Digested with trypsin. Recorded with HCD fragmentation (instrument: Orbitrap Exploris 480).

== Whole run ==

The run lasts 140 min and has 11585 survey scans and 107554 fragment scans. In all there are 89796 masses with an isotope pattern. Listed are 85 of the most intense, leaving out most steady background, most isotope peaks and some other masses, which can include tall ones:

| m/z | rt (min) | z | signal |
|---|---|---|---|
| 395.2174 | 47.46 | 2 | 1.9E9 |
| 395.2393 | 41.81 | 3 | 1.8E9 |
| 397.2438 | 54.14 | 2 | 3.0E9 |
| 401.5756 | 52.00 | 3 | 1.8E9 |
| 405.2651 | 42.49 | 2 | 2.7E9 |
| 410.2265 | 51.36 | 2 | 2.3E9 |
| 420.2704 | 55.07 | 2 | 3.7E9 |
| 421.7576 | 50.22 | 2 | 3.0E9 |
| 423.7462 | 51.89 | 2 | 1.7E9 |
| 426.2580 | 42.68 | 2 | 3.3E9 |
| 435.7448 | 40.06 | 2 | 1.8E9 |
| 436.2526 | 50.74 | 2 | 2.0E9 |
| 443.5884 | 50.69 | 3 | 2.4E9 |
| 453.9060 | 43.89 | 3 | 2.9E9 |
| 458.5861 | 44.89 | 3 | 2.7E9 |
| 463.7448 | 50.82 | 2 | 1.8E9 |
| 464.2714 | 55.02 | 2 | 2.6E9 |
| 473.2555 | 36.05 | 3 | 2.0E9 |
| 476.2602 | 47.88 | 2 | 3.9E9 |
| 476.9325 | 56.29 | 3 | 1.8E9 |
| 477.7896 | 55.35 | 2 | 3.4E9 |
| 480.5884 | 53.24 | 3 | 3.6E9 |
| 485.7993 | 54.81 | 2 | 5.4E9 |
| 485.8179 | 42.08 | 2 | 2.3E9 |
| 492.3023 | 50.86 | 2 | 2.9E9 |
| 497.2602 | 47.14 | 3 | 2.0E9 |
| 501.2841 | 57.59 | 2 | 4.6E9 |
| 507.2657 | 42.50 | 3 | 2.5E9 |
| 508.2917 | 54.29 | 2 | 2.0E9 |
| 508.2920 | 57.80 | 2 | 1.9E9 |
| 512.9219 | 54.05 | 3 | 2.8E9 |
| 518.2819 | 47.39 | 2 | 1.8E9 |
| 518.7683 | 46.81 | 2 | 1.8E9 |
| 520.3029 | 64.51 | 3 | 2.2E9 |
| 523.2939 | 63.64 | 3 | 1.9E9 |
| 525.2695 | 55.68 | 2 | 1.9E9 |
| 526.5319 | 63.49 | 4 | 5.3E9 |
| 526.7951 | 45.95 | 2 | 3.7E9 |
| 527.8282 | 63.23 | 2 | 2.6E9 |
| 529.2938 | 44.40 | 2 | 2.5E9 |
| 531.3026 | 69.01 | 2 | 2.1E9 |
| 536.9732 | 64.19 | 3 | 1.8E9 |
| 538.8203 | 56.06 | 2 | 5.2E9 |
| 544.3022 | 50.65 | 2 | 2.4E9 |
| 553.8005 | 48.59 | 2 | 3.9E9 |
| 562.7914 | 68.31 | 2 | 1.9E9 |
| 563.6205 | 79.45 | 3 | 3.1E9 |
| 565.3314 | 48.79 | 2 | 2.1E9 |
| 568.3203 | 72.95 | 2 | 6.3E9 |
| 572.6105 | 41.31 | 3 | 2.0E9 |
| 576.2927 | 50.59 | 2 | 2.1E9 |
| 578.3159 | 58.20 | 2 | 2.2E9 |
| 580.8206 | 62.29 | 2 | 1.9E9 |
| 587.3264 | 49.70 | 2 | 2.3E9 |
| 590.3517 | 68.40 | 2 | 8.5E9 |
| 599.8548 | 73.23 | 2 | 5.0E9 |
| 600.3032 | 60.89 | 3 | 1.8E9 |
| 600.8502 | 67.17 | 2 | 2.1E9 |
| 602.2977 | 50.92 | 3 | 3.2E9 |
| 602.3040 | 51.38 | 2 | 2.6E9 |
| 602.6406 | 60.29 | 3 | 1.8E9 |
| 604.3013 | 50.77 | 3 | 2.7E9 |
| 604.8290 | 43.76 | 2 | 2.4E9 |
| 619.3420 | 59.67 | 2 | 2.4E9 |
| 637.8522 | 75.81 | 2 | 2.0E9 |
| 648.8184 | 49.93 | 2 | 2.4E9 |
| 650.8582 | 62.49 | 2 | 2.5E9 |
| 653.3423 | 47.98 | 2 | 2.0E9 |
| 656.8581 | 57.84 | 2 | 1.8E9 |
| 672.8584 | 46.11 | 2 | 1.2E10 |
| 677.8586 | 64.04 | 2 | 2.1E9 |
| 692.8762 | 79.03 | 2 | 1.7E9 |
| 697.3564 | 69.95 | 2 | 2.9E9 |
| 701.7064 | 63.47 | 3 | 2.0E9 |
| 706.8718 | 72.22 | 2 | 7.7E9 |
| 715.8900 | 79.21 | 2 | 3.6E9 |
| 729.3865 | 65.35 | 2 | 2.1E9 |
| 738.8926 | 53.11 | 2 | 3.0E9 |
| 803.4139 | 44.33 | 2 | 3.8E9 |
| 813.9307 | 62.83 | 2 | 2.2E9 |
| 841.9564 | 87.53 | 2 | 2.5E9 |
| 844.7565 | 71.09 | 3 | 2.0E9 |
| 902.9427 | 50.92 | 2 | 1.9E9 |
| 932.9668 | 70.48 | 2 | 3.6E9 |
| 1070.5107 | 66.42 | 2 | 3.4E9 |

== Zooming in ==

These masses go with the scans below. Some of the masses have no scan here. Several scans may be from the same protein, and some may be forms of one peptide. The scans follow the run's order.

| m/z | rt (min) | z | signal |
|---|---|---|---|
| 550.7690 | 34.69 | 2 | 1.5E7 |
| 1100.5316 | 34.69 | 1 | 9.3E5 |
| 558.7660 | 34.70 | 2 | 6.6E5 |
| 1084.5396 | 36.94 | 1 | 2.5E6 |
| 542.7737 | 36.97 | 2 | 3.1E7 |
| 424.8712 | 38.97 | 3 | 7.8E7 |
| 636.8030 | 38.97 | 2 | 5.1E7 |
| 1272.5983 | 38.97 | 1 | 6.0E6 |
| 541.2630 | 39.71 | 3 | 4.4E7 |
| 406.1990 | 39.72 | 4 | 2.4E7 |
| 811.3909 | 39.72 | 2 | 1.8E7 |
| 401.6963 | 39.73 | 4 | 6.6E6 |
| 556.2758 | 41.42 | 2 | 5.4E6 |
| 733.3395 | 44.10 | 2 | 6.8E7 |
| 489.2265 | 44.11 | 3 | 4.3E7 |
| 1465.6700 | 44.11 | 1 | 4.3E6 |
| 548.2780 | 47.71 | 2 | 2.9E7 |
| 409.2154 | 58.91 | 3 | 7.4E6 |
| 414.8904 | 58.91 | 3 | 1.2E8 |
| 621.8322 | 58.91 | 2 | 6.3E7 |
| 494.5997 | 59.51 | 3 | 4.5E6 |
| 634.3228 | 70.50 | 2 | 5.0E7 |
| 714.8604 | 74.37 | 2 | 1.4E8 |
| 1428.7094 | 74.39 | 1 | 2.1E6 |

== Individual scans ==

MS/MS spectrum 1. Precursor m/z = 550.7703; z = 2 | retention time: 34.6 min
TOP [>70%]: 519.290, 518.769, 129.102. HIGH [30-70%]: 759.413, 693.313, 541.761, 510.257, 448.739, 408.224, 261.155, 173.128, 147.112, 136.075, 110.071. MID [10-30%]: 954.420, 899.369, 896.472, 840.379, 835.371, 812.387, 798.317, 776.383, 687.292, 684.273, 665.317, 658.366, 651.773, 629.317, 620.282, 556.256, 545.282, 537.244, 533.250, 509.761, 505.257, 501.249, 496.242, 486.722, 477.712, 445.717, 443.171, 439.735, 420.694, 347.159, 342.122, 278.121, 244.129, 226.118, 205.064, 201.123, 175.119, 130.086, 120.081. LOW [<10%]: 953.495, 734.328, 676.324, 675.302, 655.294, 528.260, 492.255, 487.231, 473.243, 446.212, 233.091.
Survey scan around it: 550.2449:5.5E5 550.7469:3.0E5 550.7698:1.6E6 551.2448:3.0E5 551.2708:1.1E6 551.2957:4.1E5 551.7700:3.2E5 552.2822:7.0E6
Candidate sequences:
#1 M[Oxidation]GHTLHFNK	0.99
From: Riboflavin biosynthesis protein RibBA (ribBA, A0A415AB67, Bacteroides intestinalis)
Fragment annotation: 518.769 parent-CH4SO²⁺; 129.102 y1-H2O; 261.155 y2; 110.071 H immonium; 541.761 parent-H2O²⁺; 759.413 y6; 448.739 y7²⁺; 147.112 y1; 693.313 b6; 408.224 y3; 477.712 b8²⁺; 120.081 F immonium; 545.282 y4; 347.159 b6²⁺; 658.366 y5; 130.086 y1-NH3; 439.735 y7-H2O²⁺; 342.122 b3; 840.379 b7; 556.256 b5; 244.129 y2-NH3; 665.317 a6; 629.317 b6-CH4SO; 954.420 b8; 443.171 b4; 896.472 y7; 776.383 b7-CH4SO; 205.064 b2; 420.694 b7²⁺; 812.387 a7; 675.302 b6-H2O; 953.495 y8; 492.255 b5-CH4SO; 528.260 y4-NH3

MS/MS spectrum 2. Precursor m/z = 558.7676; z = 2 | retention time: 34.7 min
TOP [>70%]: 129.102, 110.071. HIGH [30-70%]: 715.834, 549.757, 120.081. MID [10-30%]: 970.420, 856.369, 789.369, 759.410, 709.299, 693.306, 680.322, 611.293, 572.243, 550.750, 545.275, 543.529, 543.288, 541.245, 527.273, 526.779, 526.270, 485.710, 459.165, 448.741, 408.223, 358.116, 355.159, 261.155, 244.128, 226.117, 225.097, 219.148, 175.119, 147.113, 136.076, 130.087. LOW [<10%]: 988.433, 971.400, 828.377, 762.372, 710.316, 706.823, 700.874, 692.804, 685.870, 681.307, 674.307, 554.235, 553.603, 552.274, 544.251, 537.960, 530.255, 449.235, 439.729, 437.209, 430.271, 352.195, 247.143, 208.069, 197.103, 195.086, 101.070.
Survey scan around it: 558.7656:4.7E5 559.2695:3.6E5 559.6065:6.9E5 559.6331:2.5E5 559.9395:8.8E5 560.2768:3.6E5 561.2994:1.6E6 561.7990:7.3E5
Compared with scan 1, the neutral mass is about 15.99 Da heavier. Shared peaks include that scan's y1, y2, y3, y4 and y6. Moved by the same mass, divided by the ion's charge: that scan's b3 to 358.116, b4 to 459.165, b5 to 572.243, b6 to 709.299, b6²⁺ to 355.159.
Candidate sequences:
#1 M[Oxidation]GH[Oxidation]TLHFNK	0.65
From: Riboflavin biosynthesis protein RibBA (ribBA, A0A415AB67, Bacteroides intestinalis), if the peptide is right
Fragment annotation: 129.102 y1-H2O; 110.071 H immonium; 120.081 F immonium; 549.757 parent-H2O²⁺; 147.113 y1; 261.155 y2; 709.299 b6; 759.410 y6; 485.710 b8²⁺; 130.087 y1-NH3; 527.273 y4-H2O; 358.116 b3; 408.223 y3; 459.165 b4; 355.159 b6²⁺; 545.275 y4; 244.128 y2-NH3; 856.369 b7; 970.420 b8; 572.243 b5; 681.307 a6; 554.235 b5-H2O; 828.377 a7; 352.195 TLH internal; 544.251 a5

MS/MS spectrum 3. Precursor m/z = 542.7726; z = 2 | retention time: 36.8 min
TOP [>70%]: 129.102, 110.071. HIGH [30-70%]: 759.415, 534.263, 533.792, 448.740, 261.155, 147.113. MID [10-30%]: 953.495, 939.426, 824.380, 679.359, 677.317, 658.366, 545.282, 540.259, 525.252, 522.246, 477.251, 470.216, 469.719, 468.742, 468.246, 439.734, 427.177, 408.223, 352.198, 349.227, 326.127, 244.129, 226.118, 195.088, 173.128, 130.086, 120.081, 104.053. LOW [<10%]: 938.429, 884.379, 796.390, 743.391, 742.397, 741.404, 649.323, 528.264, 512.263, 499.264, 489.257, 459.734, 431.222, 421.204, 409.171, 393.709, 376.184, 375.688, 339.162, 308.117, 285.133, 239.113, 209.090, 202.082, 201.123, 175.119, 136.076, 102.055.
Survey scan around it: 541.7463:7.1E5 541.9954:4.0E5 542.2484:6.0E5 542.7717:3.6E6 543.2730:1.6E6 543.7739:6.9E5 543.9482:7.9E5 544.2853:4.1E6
Against scan 1, the neutral mass is about 16.00 Da lighter. The peaks in common include scan 1's y1, y2, y3, y4, y5, y6, y7²⁺ and y8. Moved by the same mass, divided by the ion's charge: scan 1's b3 to 326.127, b4 to 427.177, b5 to 540.259, b6 to 677.317, b6²⁺ to 339.162.
Candidate sequences:
#1 MGHTLHFNK	0.99
From: Riboflavin biosynthesis protein RibBA (ribBA, A0A415AB67, Bacteroides intestinalis)
Fragment annotation: 129.102 y1-H2O; 110.071 H immonium; 759.415 y6; 448.740 y7²⁺; 261.155 y2; 147.113 y1; 534.263 parent-NH3²⁺; 326.127 b3; 104.053 M immonium; 408.223 y3; 439.734 y7-H2O²⁺; 477.251 y8²⁺; 120.081 F immonium; 130.086 y1-NH3; 545.282 y4; 677.317 b6; 658.366 y5; 953.495 y8; 522.246 b5-H2O; 469.719 b8²⁺; 540.259 b5; 244.129 y2-NH3; 427.177 b4; 352.198 HTL internal; 468.742 y8-NH3²⁺; 824.380 b7; 195.088 GH internal; 468.246 y8-H2O²⁺; 938.429 b8; 649.323 a6; 239.113 HT internal; 339.162 b6²⁺; 308.117 b3-H2O; 285.133 HF internal; 512.263 a5; 489.257 HTLH internal; 499.264 TLHF internal; 796.390 a7; 741.404 y6-H2O

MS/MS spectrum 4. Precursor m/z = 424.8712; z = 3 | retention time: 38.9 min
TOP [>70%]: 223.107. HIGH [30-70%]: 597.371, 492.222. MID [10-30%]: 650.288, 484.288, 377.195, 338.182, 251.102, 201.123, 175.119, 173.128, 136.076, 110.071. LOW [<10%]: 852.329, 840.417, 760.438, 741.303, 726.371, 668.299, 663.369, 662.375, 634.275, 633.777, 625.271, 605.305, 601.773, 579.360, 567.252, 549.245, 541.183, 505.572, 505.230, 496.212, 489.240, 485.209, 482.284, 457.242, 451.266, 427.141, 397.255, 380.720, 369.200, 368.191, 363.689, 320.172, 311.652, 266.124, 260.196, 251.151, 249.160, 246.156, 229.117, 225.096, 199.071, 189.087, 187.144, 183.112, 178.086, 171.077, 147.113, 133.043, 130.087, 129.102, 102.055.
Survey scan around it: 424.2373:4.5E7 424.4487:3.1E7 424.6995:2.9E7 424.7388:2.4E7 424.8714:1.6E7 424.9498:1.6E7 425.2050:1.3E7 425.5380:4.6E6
Candidate sequences:
#1 AGHTEATIDMAR	0.99
From: Riboflavin biosynthesis protein RibBA (ribBA, A0A415AB67, Bacteroides intestinalis)
Fragment annotation: 492.222 y4; 175.119 y1; 650.288 b7-H2O; 377.195 y3; 110.071 H immonium; 102.055 E immonium; 668.299 b7; 605.305 y5; 567.252 b6; 246.156 y2; 496.212 b5; 266.124 b3; 549.245 b6-H2O
Probable co-eluting peptide: SYLSHIK/2 at m/z 424.24, with 147.113 y1; 251.102 b2; 260.196 y2; 397.255 y3; 484.288 y4; 597.371 y5; 760.438 y6

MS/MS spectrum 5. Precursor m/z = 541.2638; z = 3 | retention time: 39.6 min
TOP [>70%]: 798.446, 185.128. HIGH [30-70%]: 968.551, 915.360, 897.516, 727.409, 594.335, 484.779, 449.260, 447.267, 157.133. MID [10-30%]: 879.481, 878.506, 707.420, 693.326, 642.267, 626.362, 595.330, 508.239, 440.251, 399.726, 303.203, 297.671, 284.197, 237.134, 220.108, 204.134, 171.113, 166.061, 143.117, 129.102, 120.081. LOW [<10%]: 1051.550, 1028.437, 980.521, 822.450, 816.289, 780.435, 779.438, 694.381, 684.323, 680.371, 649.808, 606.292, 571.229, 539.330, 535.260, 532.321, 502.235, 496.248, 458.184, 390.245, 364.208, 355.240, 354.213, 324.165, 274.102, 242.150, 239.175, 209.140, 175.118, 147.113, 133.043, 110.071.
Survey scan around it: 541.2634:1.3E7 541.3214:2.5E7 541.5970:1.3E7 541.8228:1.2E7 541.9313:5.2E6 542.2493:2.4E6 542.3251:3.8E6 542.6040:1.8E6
Candidate sequences:
#1 VHSSC[Carbamidomethyl]ATGDIFGSKR	0.99
From: Riboflavin biosynthesis protein RibBA (ribBA, A0A415AB67, Bacteroides intestinalis)
Fragment annotation: 594.335 y5; 447.267 y4; 915.360 b9; 237.134 b2; 693.326 y13²⁺; 297.671 y5²⁺; 120.081 F immonium; 508.239 y14³⁺; 707.420 y6; 642.267 b6; 980.521 y9; 110.071 H immonium; 175.118 y1; 822.450 y7; 535.260 parent-H2O³⁺; 354.213 y6²⁺; 606.292 y11²⁺; 209.140 a2; 571.229 b5; 649.808 y12²⁺; 1028.437 b10; 133.043 C(cam) immonium; 324.165 b3; 274.102 TGD internal; 1051.550 y10; 684.323 y13-H2O²⁺; 390.245 y3; 458.184 b9²⁺
Probable co-eluting peptide: IAVATSHVVGK/2 at m/z 541.32, with 147.113 y1; 185.128 b2; 204.134 y2; 284.197 b3; 303.203 y3; 539.330 y5; 626.362 y6; 680.371 b7; 727.409 y7; 779.438 b8; 798.446 y8; 878.506 b9; 897.516 y9; 968.551 y10

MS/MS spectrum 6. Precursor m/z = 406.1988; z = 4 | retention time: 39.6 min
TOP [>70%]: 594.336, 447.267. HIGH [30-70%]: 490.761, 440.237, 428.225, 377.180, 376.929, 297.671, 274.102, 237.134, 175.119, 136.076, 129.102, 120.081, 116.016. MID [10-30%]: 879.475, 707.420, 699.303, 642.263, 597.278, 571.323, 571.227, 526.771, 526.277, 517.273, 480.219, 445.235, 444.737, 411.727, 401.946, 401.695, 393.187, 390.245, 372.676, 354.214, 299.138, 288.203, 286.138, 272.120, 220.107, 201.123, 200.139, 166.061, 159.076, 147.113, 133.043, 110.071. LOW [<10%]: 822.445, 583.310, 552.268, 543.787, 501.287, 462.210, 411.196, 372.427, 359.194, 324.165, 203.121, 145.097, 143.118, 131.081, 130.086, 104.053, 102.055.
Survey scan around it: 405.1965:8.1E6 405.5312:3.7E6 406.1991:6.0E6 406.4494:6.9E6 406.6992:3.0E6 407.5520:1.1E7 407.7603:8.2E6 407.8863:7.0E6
Same neutral mass as scan 5, in a different charge state and at about the same time. Shared peaks include that scan's y1, y3, y4, y5, y5²⁺, y6, y6²⁺ and y7.
Candidate sequences:
#1 VHSSC[Carbamidomethyl]ATGDIFGSKR	0.99
From: Riboflavin biosynthesis protein RibBA (ribBA, A0A415AB67, Bacteroides intestinalis)
Fragment annotation: 594.336 y5; 447.267 y4; 440.237 y8²⁺; 120.081 F immonium; 490.761 y9²⁺; 237.134 b2; 274.102 TGD internal; 175.119 y1; 297.671 y5²⁺; 110.071 H immonium; 571.227 b5; 354.214 y6²⁺; 133.043 C(cam) immonium; 401.695 parent-H2O⁴⁺; 401.946 parent-NH3⁴⁺; 707.420 y6; 411.727 y7²⁺; 517.273 y10-H2O²⁺; 393.187 b4-H2O; 642.263 b6; 390.245 y3; 159.076 TG internal; 879.475 y8; 526.277 y10²⁺; 286.138 GDI internal; 324.165 b3; 411.196 b4; 822.445 y7; 131.081 TG-CO internal

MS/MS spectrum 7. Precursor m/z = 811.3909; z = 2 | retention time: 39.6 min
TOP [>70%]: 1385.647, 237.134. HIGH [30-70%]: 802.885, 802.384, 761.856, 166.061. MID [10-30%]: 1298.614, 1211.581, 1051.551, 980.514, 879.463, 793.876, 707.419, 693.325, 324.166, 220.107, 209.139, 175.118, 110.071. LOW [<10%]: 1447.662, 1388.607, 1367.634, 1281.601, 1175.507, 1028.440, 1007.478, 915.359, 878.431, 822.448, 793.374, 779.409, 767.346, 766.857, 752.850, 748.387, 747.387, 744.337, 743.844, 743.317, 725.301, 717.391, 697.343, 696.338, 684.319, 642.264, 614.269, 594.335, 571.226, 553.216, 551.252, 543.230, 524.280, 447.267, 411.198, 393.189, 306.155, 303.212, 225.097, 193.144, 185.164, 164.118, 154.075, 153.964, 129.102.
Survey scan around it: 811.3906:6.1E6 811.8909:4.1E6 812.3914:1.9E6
The same neutral mass as scan 6, in a different charge state and at about the same time. Shared peaks include scan 6's b5, b6, y1, y4, y5, y6, y7 and y8.
Candidate sequences:
#1 VHSSC[Carbamidomethyl]ATGDIFGSKR	0.99
From: Riboflavin biosynthesis protein RibBA (ribBA, A0A415AB67, Bacteroides intestinalis)
Fragment annotation: 237.134 b2; 1385.647 y13; 761.856 y14²⁺; 802.885 parent-H2O²⁺ isotope; 802.384 parent-H2O²⁺; 1298.614 y12; 324.166 b3; 209.139 a2; 707.419 y6; 175.118 y1; 879.463 y8; 980.514 y9; 1051.551 y10; 693.325 y13²⁺; 110.071 H immonium; 1211.581 y11; 752.850 y14-H2O²⁺; 915.359 b9; 1367.634 y13-H2O; 225.097 HS internal; 594.335 y5; 642.264 b6; 447.267 y4; 571.226 b5; 306.155 b3-H2O; 743.317 b7; 393.189 b4-H2O; 411.198 b4; 822.448 y7; 1028.440 b10; 1175.507 b11; 725.301 b7-H2O; 1447.662 b14; 553.216 b5-H2O; 684.319 y13-H2O²⁺; 543.230 a5; 303.212 y2; 614.269 a6

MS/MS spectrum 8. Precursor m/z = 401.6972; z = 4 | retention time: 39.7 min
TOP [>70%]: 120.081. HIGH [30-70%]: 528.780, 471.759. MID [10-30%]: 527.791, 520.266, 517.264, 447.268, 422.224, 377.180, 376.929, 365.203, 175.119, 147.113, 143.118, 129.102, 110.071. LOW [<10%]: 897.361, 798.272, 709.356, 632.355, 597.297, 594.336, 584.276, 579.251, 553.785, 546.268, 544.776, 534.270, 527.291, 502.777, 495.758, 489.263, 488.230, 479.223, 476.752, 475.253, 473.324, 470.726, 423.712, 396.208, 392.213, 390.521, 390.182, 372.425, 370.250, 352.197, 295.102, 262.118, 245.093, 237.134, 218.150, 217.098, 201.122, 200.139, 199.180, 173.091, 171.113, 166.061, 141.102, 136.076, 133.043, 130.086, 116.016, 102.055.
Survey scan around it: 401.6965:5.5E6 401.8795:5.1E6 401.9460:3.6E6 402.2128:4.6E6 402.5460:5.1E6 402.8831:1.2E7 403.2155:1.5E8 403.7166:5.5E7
Candidate sequences:
#1 VHSSC[Carbamidomethyl]ATGD[Dehydrated]IFGSKR	0.15
#2 VHSSC[Carbamidomethyl]AT[Dehydrated]GDIFGSKR	0.15
From: Riboflavin biosynthesis protein RibBA (ribBA, A0A415AB67, Bacteroides intestinalis), if the peptide is right
Fragment annotation for the leading candidate: 120.081 F immonium; 422.224 y8-H2O²⁺; 376.929 y14⁴⁺; 175.119 y1; 447.268 y4; 377.180 y14⁴⁺ isotope; 110.071 H immonium; 237.134 b2; 594.336 y5; 579.251 b11²⁺; 597.297 y11²⁺; 897.361 b9; 133.043 C(cam) immonium

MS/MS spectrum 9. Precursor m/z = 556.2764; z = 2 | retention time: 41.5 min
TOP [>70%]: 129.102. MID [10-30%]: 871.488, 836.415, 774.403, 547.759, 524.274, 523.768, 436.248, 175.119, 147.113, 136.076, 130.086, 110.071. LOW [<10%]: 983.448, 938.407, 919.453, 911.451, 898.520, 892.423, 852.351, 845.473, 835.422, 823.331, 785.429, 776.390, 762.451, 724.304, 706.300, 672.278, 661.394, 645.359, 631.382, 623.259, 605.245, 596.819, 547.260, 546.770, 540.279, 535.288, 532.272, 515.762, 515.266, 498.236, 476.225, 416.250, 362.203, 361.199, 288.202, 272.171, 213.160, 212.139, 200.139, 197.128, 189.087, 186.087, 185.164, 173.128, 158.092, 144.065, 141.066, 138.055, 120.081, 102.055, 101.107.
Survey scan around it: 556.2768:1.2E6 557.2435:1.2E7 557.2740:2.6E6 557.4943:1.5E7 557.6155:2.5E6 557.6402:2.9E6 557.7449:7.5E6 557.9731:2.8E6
Candidate sequences:
#1 KM[Oxidation]ADEFNLK	0.90
From: Riboflavin biosynthesis protein RibBA (ribBA, A0A415AB67, Bacteroides intestinalis)
Fragment annotation: 129.102 y1-H2O; 524.274 parent-CH4SO²⁺; 147.113 y1; 836.415 y7; 130.086 y1-NH3; 547.759 parent-NH3²⁺; 983.448 y8; 919.453 y8-CH4SO; 212.139 b2-CH4SO; 120.081 F immonium; 102.055 E immonium; 852.351 b7; 101.107 a1

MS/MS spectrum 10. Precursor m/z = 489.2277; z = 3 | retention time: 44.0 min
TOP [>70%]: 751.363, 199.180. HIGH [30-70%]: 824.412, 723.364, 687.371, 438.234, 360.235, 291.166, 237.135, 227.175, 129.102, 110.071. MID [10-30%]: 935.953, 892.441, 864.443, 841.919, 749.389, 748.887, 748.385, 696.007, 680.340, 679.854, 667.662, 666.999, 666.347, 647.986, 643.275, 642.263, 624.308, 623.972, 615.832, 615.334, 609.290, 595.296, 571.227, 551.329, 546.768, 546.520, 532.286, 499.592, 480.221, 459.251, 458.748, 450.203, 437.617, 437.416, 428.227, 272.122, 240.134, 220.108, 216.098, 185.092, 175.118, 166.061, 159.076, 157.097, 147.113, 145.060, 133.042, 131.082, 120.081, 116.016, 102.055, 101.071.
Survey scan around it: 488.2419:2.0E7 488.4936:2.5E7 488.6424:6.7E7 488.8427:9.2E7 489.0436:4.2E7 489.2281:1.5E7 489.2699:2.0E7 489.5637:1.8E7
Compared with scan 6, the neutral mass is about 156.10 Da lighter. Shared peaks include that scan's b2, b5 and b6. Moved by the same mass: scan 6's y4 to 291.166 (y3 here), y5 to 438.234 (y4 here), y7 to 666.347 (y6 here), y8 to 723.364 (y7 here).
Candidate sequences:
#1 VHSSC[Carbamidomethyl]ATGDIFGSK	0.99
From: Riboflavin biosynthesis protein RibBA (ribBA, A0A415AB67, Bacteroides intestinalis)
Fragment annotation: 723.364 y7; 438.234 y4; 129.102 y1-H2O; 110.071 H immonium; 237.135 b2; 291.166 y3; 824.412 y8; 571.227 b5; 147.113 y1; 120.081 F immonium; 642.263 b6; 133.042 C(cam) immonium; 666.347 y6

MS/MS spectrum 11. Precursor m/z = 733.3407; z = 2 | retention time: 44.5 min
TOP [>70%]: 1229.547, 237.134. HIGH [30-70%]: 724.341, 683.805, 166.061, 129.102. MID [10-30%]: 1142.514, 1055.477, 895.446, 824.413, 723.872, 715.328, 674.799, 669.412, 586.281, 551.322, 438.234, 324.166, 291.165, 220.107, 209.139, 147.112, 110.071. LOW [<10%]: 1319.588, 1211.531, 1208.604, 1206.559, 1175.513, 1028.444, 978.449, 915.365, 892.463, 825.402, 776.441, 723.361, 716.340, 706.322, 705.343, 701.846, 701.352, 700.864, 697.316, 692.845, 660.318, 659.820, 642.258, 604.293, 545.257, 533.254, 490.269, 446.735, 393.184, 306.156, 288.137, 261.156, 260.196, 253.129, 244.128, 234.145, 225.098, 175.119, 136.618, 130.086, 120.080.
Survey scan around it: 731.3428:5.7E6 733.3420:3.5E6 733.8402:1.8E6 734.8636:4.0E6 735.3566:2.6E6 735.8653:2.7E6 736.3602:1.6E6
The same neutral mass as scan 10, at another charge and at about the same time. The peaks in common include that scan's b2, b6, y1, y3, y4, y7 and y8.
Candidate sequences:
#1 VHSSC[Carbamidomethyl]ATGDIFGSK	0.99
From: Riboflavin biosynthesis protein RibBA (ribBA, A0A415AB67, Bacteroides intestinalis)
Fragment annotation: 237.134 b2; 1229.547 y12; 683.805 y13²⁺; 724.341 parent-H2O²⁺; 129.102 y1-H2O; 1142.514 y11; 110.071 H immonium; 209.139 a2; 324.166 b3; 674.799 y13-H2O²⁺; 438.234 y4; 147.112 y1; 291.165 y3; 824.413 y8; 551.322 y5; 1055.477 y10; 895.446 y9; 1211.531 y12-H2O; 915.365 b9; 723.361 y7; 225.098 HS internal; 1028.444 b10; 120.080 F immonium; 306.156 b3-H2O; 130.086 y1-NH3; 234.145 y2; 1175.513 b11; 642.258 b6; 393.184 b4-H2O

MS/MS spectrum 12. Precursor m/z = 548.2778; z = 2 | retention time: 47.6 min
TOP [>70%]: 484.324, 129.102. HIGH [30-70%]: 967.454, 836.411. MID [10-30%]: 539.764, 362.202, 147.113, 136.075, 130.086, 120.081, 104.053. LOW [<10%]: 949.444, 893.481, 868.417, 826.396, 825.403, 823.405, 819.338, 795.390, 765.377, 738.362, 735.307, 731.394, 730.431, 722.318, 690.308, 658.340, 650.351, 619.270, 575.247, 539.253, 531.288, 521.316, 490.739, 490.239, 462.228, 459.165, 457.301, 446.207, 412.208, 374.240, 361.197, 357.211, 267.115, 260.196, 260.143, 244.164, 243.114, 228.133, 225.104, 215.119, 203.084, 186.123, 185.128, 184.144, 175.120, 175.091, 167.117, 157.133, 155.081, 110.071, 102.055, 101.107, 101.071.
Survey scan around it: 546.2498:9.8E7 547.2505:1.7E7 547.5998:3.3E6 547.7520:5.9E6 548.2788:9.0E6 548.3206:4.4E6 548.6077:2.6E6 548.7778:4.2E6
Relative to scan 9, the neutral mass is about 16.00 Da lighter. The peaks in common include scan 9's y1 and y7. Shifted by that mass: that scan's y8 to 967.454.
Candidate sequences:
#1 KMADEFNLK	0.99
From: Riboflavin biosynthesis protein RibBA (ribBA, A0A415AB67, Bacteroides intestinalis)
Fragment annotation: 129.102 y1-H2O; 836.411 y7; 967.454 y8; 147.113 y1; 539.764 parent-NH3²⁺; 104.053 M immonium; 130.086 y1-NH3; 120.081 F immonium; 650.351 y5; 765.377 y6; 101.107 a1; 260.196 y2; 374.240 y3; 819.338 b7-NH3; 949.444 b8; 260.143 b2; 102.055 E immonium; 722.318 b6; 243.114 b2-NH3; 446.207 b4; 575.247 b5; 357.211 y3-NH3

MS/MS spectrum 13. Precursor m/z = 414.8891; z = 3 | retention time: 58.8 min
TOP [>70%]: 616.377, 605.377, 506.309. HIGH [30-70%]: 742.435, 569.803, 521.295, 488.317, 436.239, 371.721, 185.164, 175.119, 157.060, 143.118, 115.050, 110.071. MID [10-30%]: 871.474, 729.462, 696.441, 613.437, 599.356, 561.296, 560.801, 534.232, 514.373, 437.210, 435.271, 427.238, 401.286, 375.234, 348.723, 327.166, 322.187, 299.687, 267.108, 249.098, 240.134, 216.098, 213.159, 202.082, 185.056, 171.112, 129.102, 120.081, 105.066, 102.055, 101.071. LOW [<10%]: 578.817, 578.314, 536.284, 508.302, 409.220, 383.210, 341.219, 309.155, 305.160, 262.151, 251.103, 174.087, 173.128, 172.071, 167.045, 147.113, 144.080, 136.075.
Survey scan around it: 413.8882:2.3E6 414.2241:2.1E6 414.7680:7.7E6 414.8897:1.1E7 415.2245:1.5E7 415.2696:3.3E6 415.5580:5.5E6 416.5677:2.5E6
Candidate sequences:
#1 SNGLEHVALFR	0.99
From: Riboflavin biosynthesis protein RibBA (ribBA, A0A415AB67, Bacteroides intestinalis)
Fragment annotation: 506.309 y4; 605.377 y5; 521.295 y9²⁺; 569.803 y10-NH3²⁺; 371.721 y6²⁺; 110.071 H immonium; 143.118 GL-CO internal; 175.119 y1; 742.435 y6; 436.239 y7²⁺; 202.082 b2; 435.271 y3; 120.081 F immonium; 185.056 b2-NH3; 427.238 y7-H2O²⁺; 871.474 y7; 322.187 y2; 267.108 EH internal; 171.112 GL internal; 249.098 EH-H2O internal; 102.055 E immonium; 578.817 y10²⁺ isotope; 174.087 a2; 578.314 y10²⁺; 305.160 y2-NH3; 409.220 parent-NH3³⁺; 172.071 NG internal

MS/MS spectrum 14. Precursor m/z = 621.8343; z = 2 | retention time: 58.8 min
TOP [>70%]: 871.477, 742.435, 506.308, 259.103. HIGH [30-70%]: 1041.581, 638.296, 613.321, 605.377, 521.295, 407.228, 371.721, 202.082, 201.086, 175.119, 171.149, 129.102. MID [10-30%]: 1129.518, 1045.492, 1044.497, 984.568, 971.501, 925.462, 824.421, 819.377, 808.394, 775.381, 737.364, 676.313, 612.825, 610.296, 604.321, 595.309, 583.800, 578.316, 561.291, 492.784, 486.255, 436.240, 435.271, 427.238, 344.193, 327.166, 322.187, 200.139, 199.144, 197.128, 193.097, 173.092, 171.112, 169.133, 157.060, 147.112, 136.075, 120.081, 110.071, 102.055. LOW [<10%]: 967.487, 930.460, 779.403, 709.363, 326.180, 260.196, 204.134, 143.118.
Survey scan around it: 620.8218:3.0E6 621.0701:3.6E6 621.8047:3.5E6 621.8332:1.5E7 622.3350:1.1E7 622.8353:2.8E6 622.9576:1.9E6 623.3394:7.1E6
The same neutral mass as scan 13, at another charge and at about the same time. The peaks in common include scan 13's y4, y5, y6, y6²⁺, y7, y7²⁺, y9²⁺ and y10²⁺.
Candidate sequences:
#1 SNGLEHVALFR	0.99
From: Riboflavin biosynthesis protein RibBA (ribBA, A0A415AB67, Bacteroides intestinalis)
Fragment annotation: 742.435 y6; 871.477 y7; 506.308 y4; 259.103 b3; 605.377 y5; 613.321 parent-NH3²⁺; 521.295 y9²⁺; 175.119 y1; 1041.581 y9; 202.082 b2; 371.721 y6²⁺; 612.825 parent-H2O²⁺; 110.071 H immonium; 578.316 y10²⁺; 435.271 y3; 322.187 y2; 984.568 y8; 171.112 GL internal; 120.081 F immonium; 808.394 b8; 102.055 E immonium; 436.240 y7²⁺; 427.238 y7-H2O²⁺; 492.784 y8²⁺; 143.118 GL-CO internal

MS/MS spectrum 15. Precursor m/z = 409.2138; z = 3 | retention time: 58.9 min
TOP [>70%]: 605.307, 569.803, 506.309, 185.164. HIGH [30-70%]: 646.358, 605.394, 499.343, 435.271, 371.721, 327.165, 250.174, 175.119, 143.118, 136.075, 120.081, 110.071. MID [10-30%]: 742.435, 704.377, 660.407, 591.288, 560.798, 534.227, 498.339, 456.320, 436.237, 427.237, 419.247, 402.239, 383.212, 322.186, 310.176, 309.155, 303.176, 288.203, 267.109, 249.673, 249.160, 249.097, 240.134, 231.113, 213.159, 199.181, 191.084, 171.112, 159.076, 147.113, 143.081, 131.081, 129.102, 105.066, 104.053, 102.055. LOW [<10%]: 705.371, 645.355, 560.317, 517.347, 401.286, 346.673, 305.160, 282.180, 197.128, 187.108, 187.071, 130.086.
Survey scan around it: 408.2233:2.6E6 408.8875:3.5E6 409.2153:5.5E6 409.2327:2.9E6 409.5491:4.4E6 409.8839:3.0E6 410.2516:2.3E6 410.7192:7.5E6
Against scan 13, this peptide measures about 17.03 Da lighter. The peaks in common include that scan's y1, y2, y3, y4, y6, y6²⁺ and y7²⁺. Shifted by that mass, divided by the ion's charge: that scan's y10²⁺ to 569.803.
Candidate sequences:
#1 SN[Ammonia-loss]GLEHVALFR	0.70
From: Riboflavin biosynthesis protein RibBA (ribBA, A0A415AB67, Bacteroides intestinalis), if the peptide is right
Fragment annotation: 506.309 y4; 569.803 y10²⁺; 175.119 y1; 110.071 H immonium; 120.081 F immonium; 371.721 y6²⁺; 435.271 y3; 742.435 y6; 322.186 y2; 436.237 y7²⁺; 560.798 y10-H2O²⁺; 427.237 y7-H2O²⁺; 102.055 E immonium; 305.160 y2-NH3

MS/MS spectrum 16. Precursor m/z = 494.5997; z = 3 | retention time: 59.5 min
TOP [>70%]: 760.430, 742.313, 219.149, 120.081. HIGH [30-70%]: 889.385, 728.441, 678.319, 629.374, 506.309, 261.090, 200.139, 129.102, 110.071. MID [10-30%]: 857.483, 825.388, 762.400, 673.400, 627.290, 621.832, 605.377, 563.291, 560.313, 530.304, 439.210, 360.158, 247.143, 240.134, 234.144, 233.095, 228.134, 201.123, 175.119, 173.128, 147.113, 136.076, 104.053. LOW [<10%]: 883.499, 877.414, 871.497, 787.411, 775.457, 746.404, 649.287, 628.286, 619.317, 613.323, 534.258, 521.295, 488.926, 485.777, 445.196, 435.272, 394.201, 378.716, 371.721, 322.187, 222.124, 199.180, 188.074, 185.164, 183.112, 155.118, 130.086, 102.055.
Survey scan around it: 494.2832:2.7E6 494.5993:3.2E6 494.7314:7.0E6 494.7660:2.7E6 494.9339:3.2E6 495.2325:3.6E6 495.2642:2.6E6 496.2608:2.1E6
Against scan 14, the neutral mass is about 239.12 Da heavier. Recurring here: that scan's y1, y2, y3, y4, y5, y6²⁺ and y9²⁺.
Candidate sequences:
#1 [Gln->pyro-Glu]-QKSNGLEHVALFR	0.99
From: Riboflavin biosynthesis protein RibBA (ribBA, A0A415AB67, Bacteroides intestinalis)
Fragment annotation: 120.081 F immonium; 110.071 H immonium; 506.309 y4; 605.377 y5; 175.119 y1; 240.134 b2; 621.832 y11²⁺; 439.210 b8²⁺; 521.295 y9²⁺; 371.721 y6²⁺; 102.055 E immonium; 877.414 b8; 488.926 parent-NH3³⁺; 613.323 y11-NH3²⁺; 435.272 y3; 322.187 y2; 222.124 b2-H2O

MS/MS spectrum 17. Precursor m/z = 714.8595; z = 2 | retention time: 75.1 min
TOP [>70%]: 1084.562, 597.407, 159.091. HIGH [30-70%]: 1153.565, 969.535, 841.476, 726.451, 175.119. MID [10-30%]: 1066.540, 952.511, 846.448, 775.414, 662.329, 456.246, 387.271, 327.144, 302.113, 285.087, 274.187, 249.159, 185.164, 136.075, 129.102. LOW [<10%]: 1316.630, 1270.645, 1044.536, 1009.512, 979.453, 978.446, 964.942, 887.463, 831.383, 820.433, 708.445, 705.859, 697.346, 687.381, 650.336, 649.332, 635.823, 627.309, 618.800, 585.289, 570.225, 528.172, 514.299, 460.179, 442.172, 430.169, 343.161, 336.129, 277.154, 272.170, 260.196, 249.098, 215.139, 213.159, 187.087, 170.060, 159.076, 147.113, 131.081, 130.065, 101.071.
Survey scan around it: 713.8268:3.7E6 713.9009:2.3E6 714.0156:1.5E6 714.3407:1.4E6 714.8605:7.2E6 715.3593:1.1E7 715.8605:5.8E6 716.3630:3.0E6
Candidate sequences:
#1 GTWDQDEPILVR	0.99
From: Riboflavin biosynthesis protein RibBA (ribBA, A0A415AB67, Bacteroides intestinalis)
Fragment annotation: 159.091 W immonium; 1084.562 y9; 597.407 y5; 841.476 y7; 969.535 y8; 726.451 y6; 175.119 y1; 387.271 y3; 302.113 WD internal; 274.187 y2; 327.144 b3-H2O; 952.511 y8-NH3; 185.164 LV-CO internal; 627.309 y10-NH3²⁺; 1270.645 y10; 101.071 Q immonium; 159.076 b2; 131.081 a2; 460.179 b4; 705.859 parent-H2O²⁺; 442.172 b4-H2O; 213.159 LV internal; 635.823 y10²⁺; 430.169 WDQ internal; 708.445 y6-H2O; 570.225 b5-H2O

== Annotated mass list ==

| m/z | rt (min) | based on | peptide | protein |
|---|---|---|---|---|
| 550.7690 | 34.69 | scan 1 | M[Oxidation]GHTLHFNK | ribBA |
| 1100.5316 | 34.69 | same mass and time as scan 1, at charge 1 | M[Oxidation]GHTLHFNK | ribBA |
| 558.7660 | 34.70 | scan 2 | M[Oxidation]GH[Oxidation]TLHFNK (uncertain) | ribBA, if the peptide is right |
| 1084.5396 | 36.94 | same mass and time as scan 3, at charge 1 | MGHTLHFNK | ribBA |
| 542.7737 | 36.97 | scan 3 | MGHTLHFNK | ribBA |
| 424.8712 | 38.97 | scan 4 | AGHTEATIDMAR | ribBA |
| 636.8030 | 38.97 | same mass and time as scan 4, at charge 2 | AGHTEATIDMAR | ribBA |
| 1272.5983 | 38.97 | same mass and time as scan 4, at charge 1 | AGHTEATIDMAR | ribBA |
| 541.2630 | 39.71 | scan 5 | VHSSC[Carbamidomethyl]ATGDIFGSKR | ribBA |
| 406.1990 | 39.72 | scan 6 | VHSSC[Carbamidomethyl]ATGDIFGSKR | ribBA |
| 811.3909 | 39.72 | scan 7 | VHSSC[Carbamidomethyl]ATGDIFGSKR | ribBA |
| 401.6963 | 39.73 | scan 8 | VHSSC[Carbamidomethyl]ATGD[Dehydrated]IFGSKR (only a guess) | ribBA, if the peptide is right |
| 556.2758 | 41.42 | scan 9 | KM[Oxidation]ADEFNLK | ribBA |
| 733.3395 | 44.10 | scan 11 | VHSSC[Carbamidomethyl]ATGDIFGSK | ribBA |
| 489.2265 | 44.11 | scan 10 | VHSSC[Carbamidomethyl]ATGDIFGSK | ribBA |
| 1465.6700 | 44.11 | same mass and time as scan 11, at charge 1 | VHSSC[Carbamidomethyl]ATGDIFGSK | ribBA |
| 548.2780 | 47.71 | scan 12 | KMADEFNLK | ribBA |
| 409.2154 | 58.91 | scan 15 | SN[Ammonia-loss]GLEHVALFR (uncertain) | ribBA, if the peptide is right |
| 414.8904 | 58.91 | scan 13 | SNGLEHVALFR | ribBA |
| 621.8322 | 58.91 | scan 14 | SNGLEHVALFR | ribBA |
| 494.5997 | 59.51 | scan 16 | [Gln->pyro-Glu]-QKSNGLEHVALFR | ribBA |
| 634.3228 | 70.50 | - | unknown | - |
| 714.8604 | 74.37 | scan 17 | GTWDQDEPILVR | ribBA |
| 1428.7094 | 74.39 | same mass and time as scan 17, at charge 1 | GTWDQDEPILVR | ribBA |

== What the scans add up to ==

- Scans 1, 3, 4, 5, 6, 7, 9, 10, 11, 12, 13, 14, 16 and 17: 8 peptides of Riboflavin biosynthesis protein RibBA (ribBA, A0A415AB67, Bacteroides intestinalis). These scans cover residues 144-155, 183-191, 231-270 and 396-404 of its 404 residues. Scans 2, 8 and 15 may belong here too.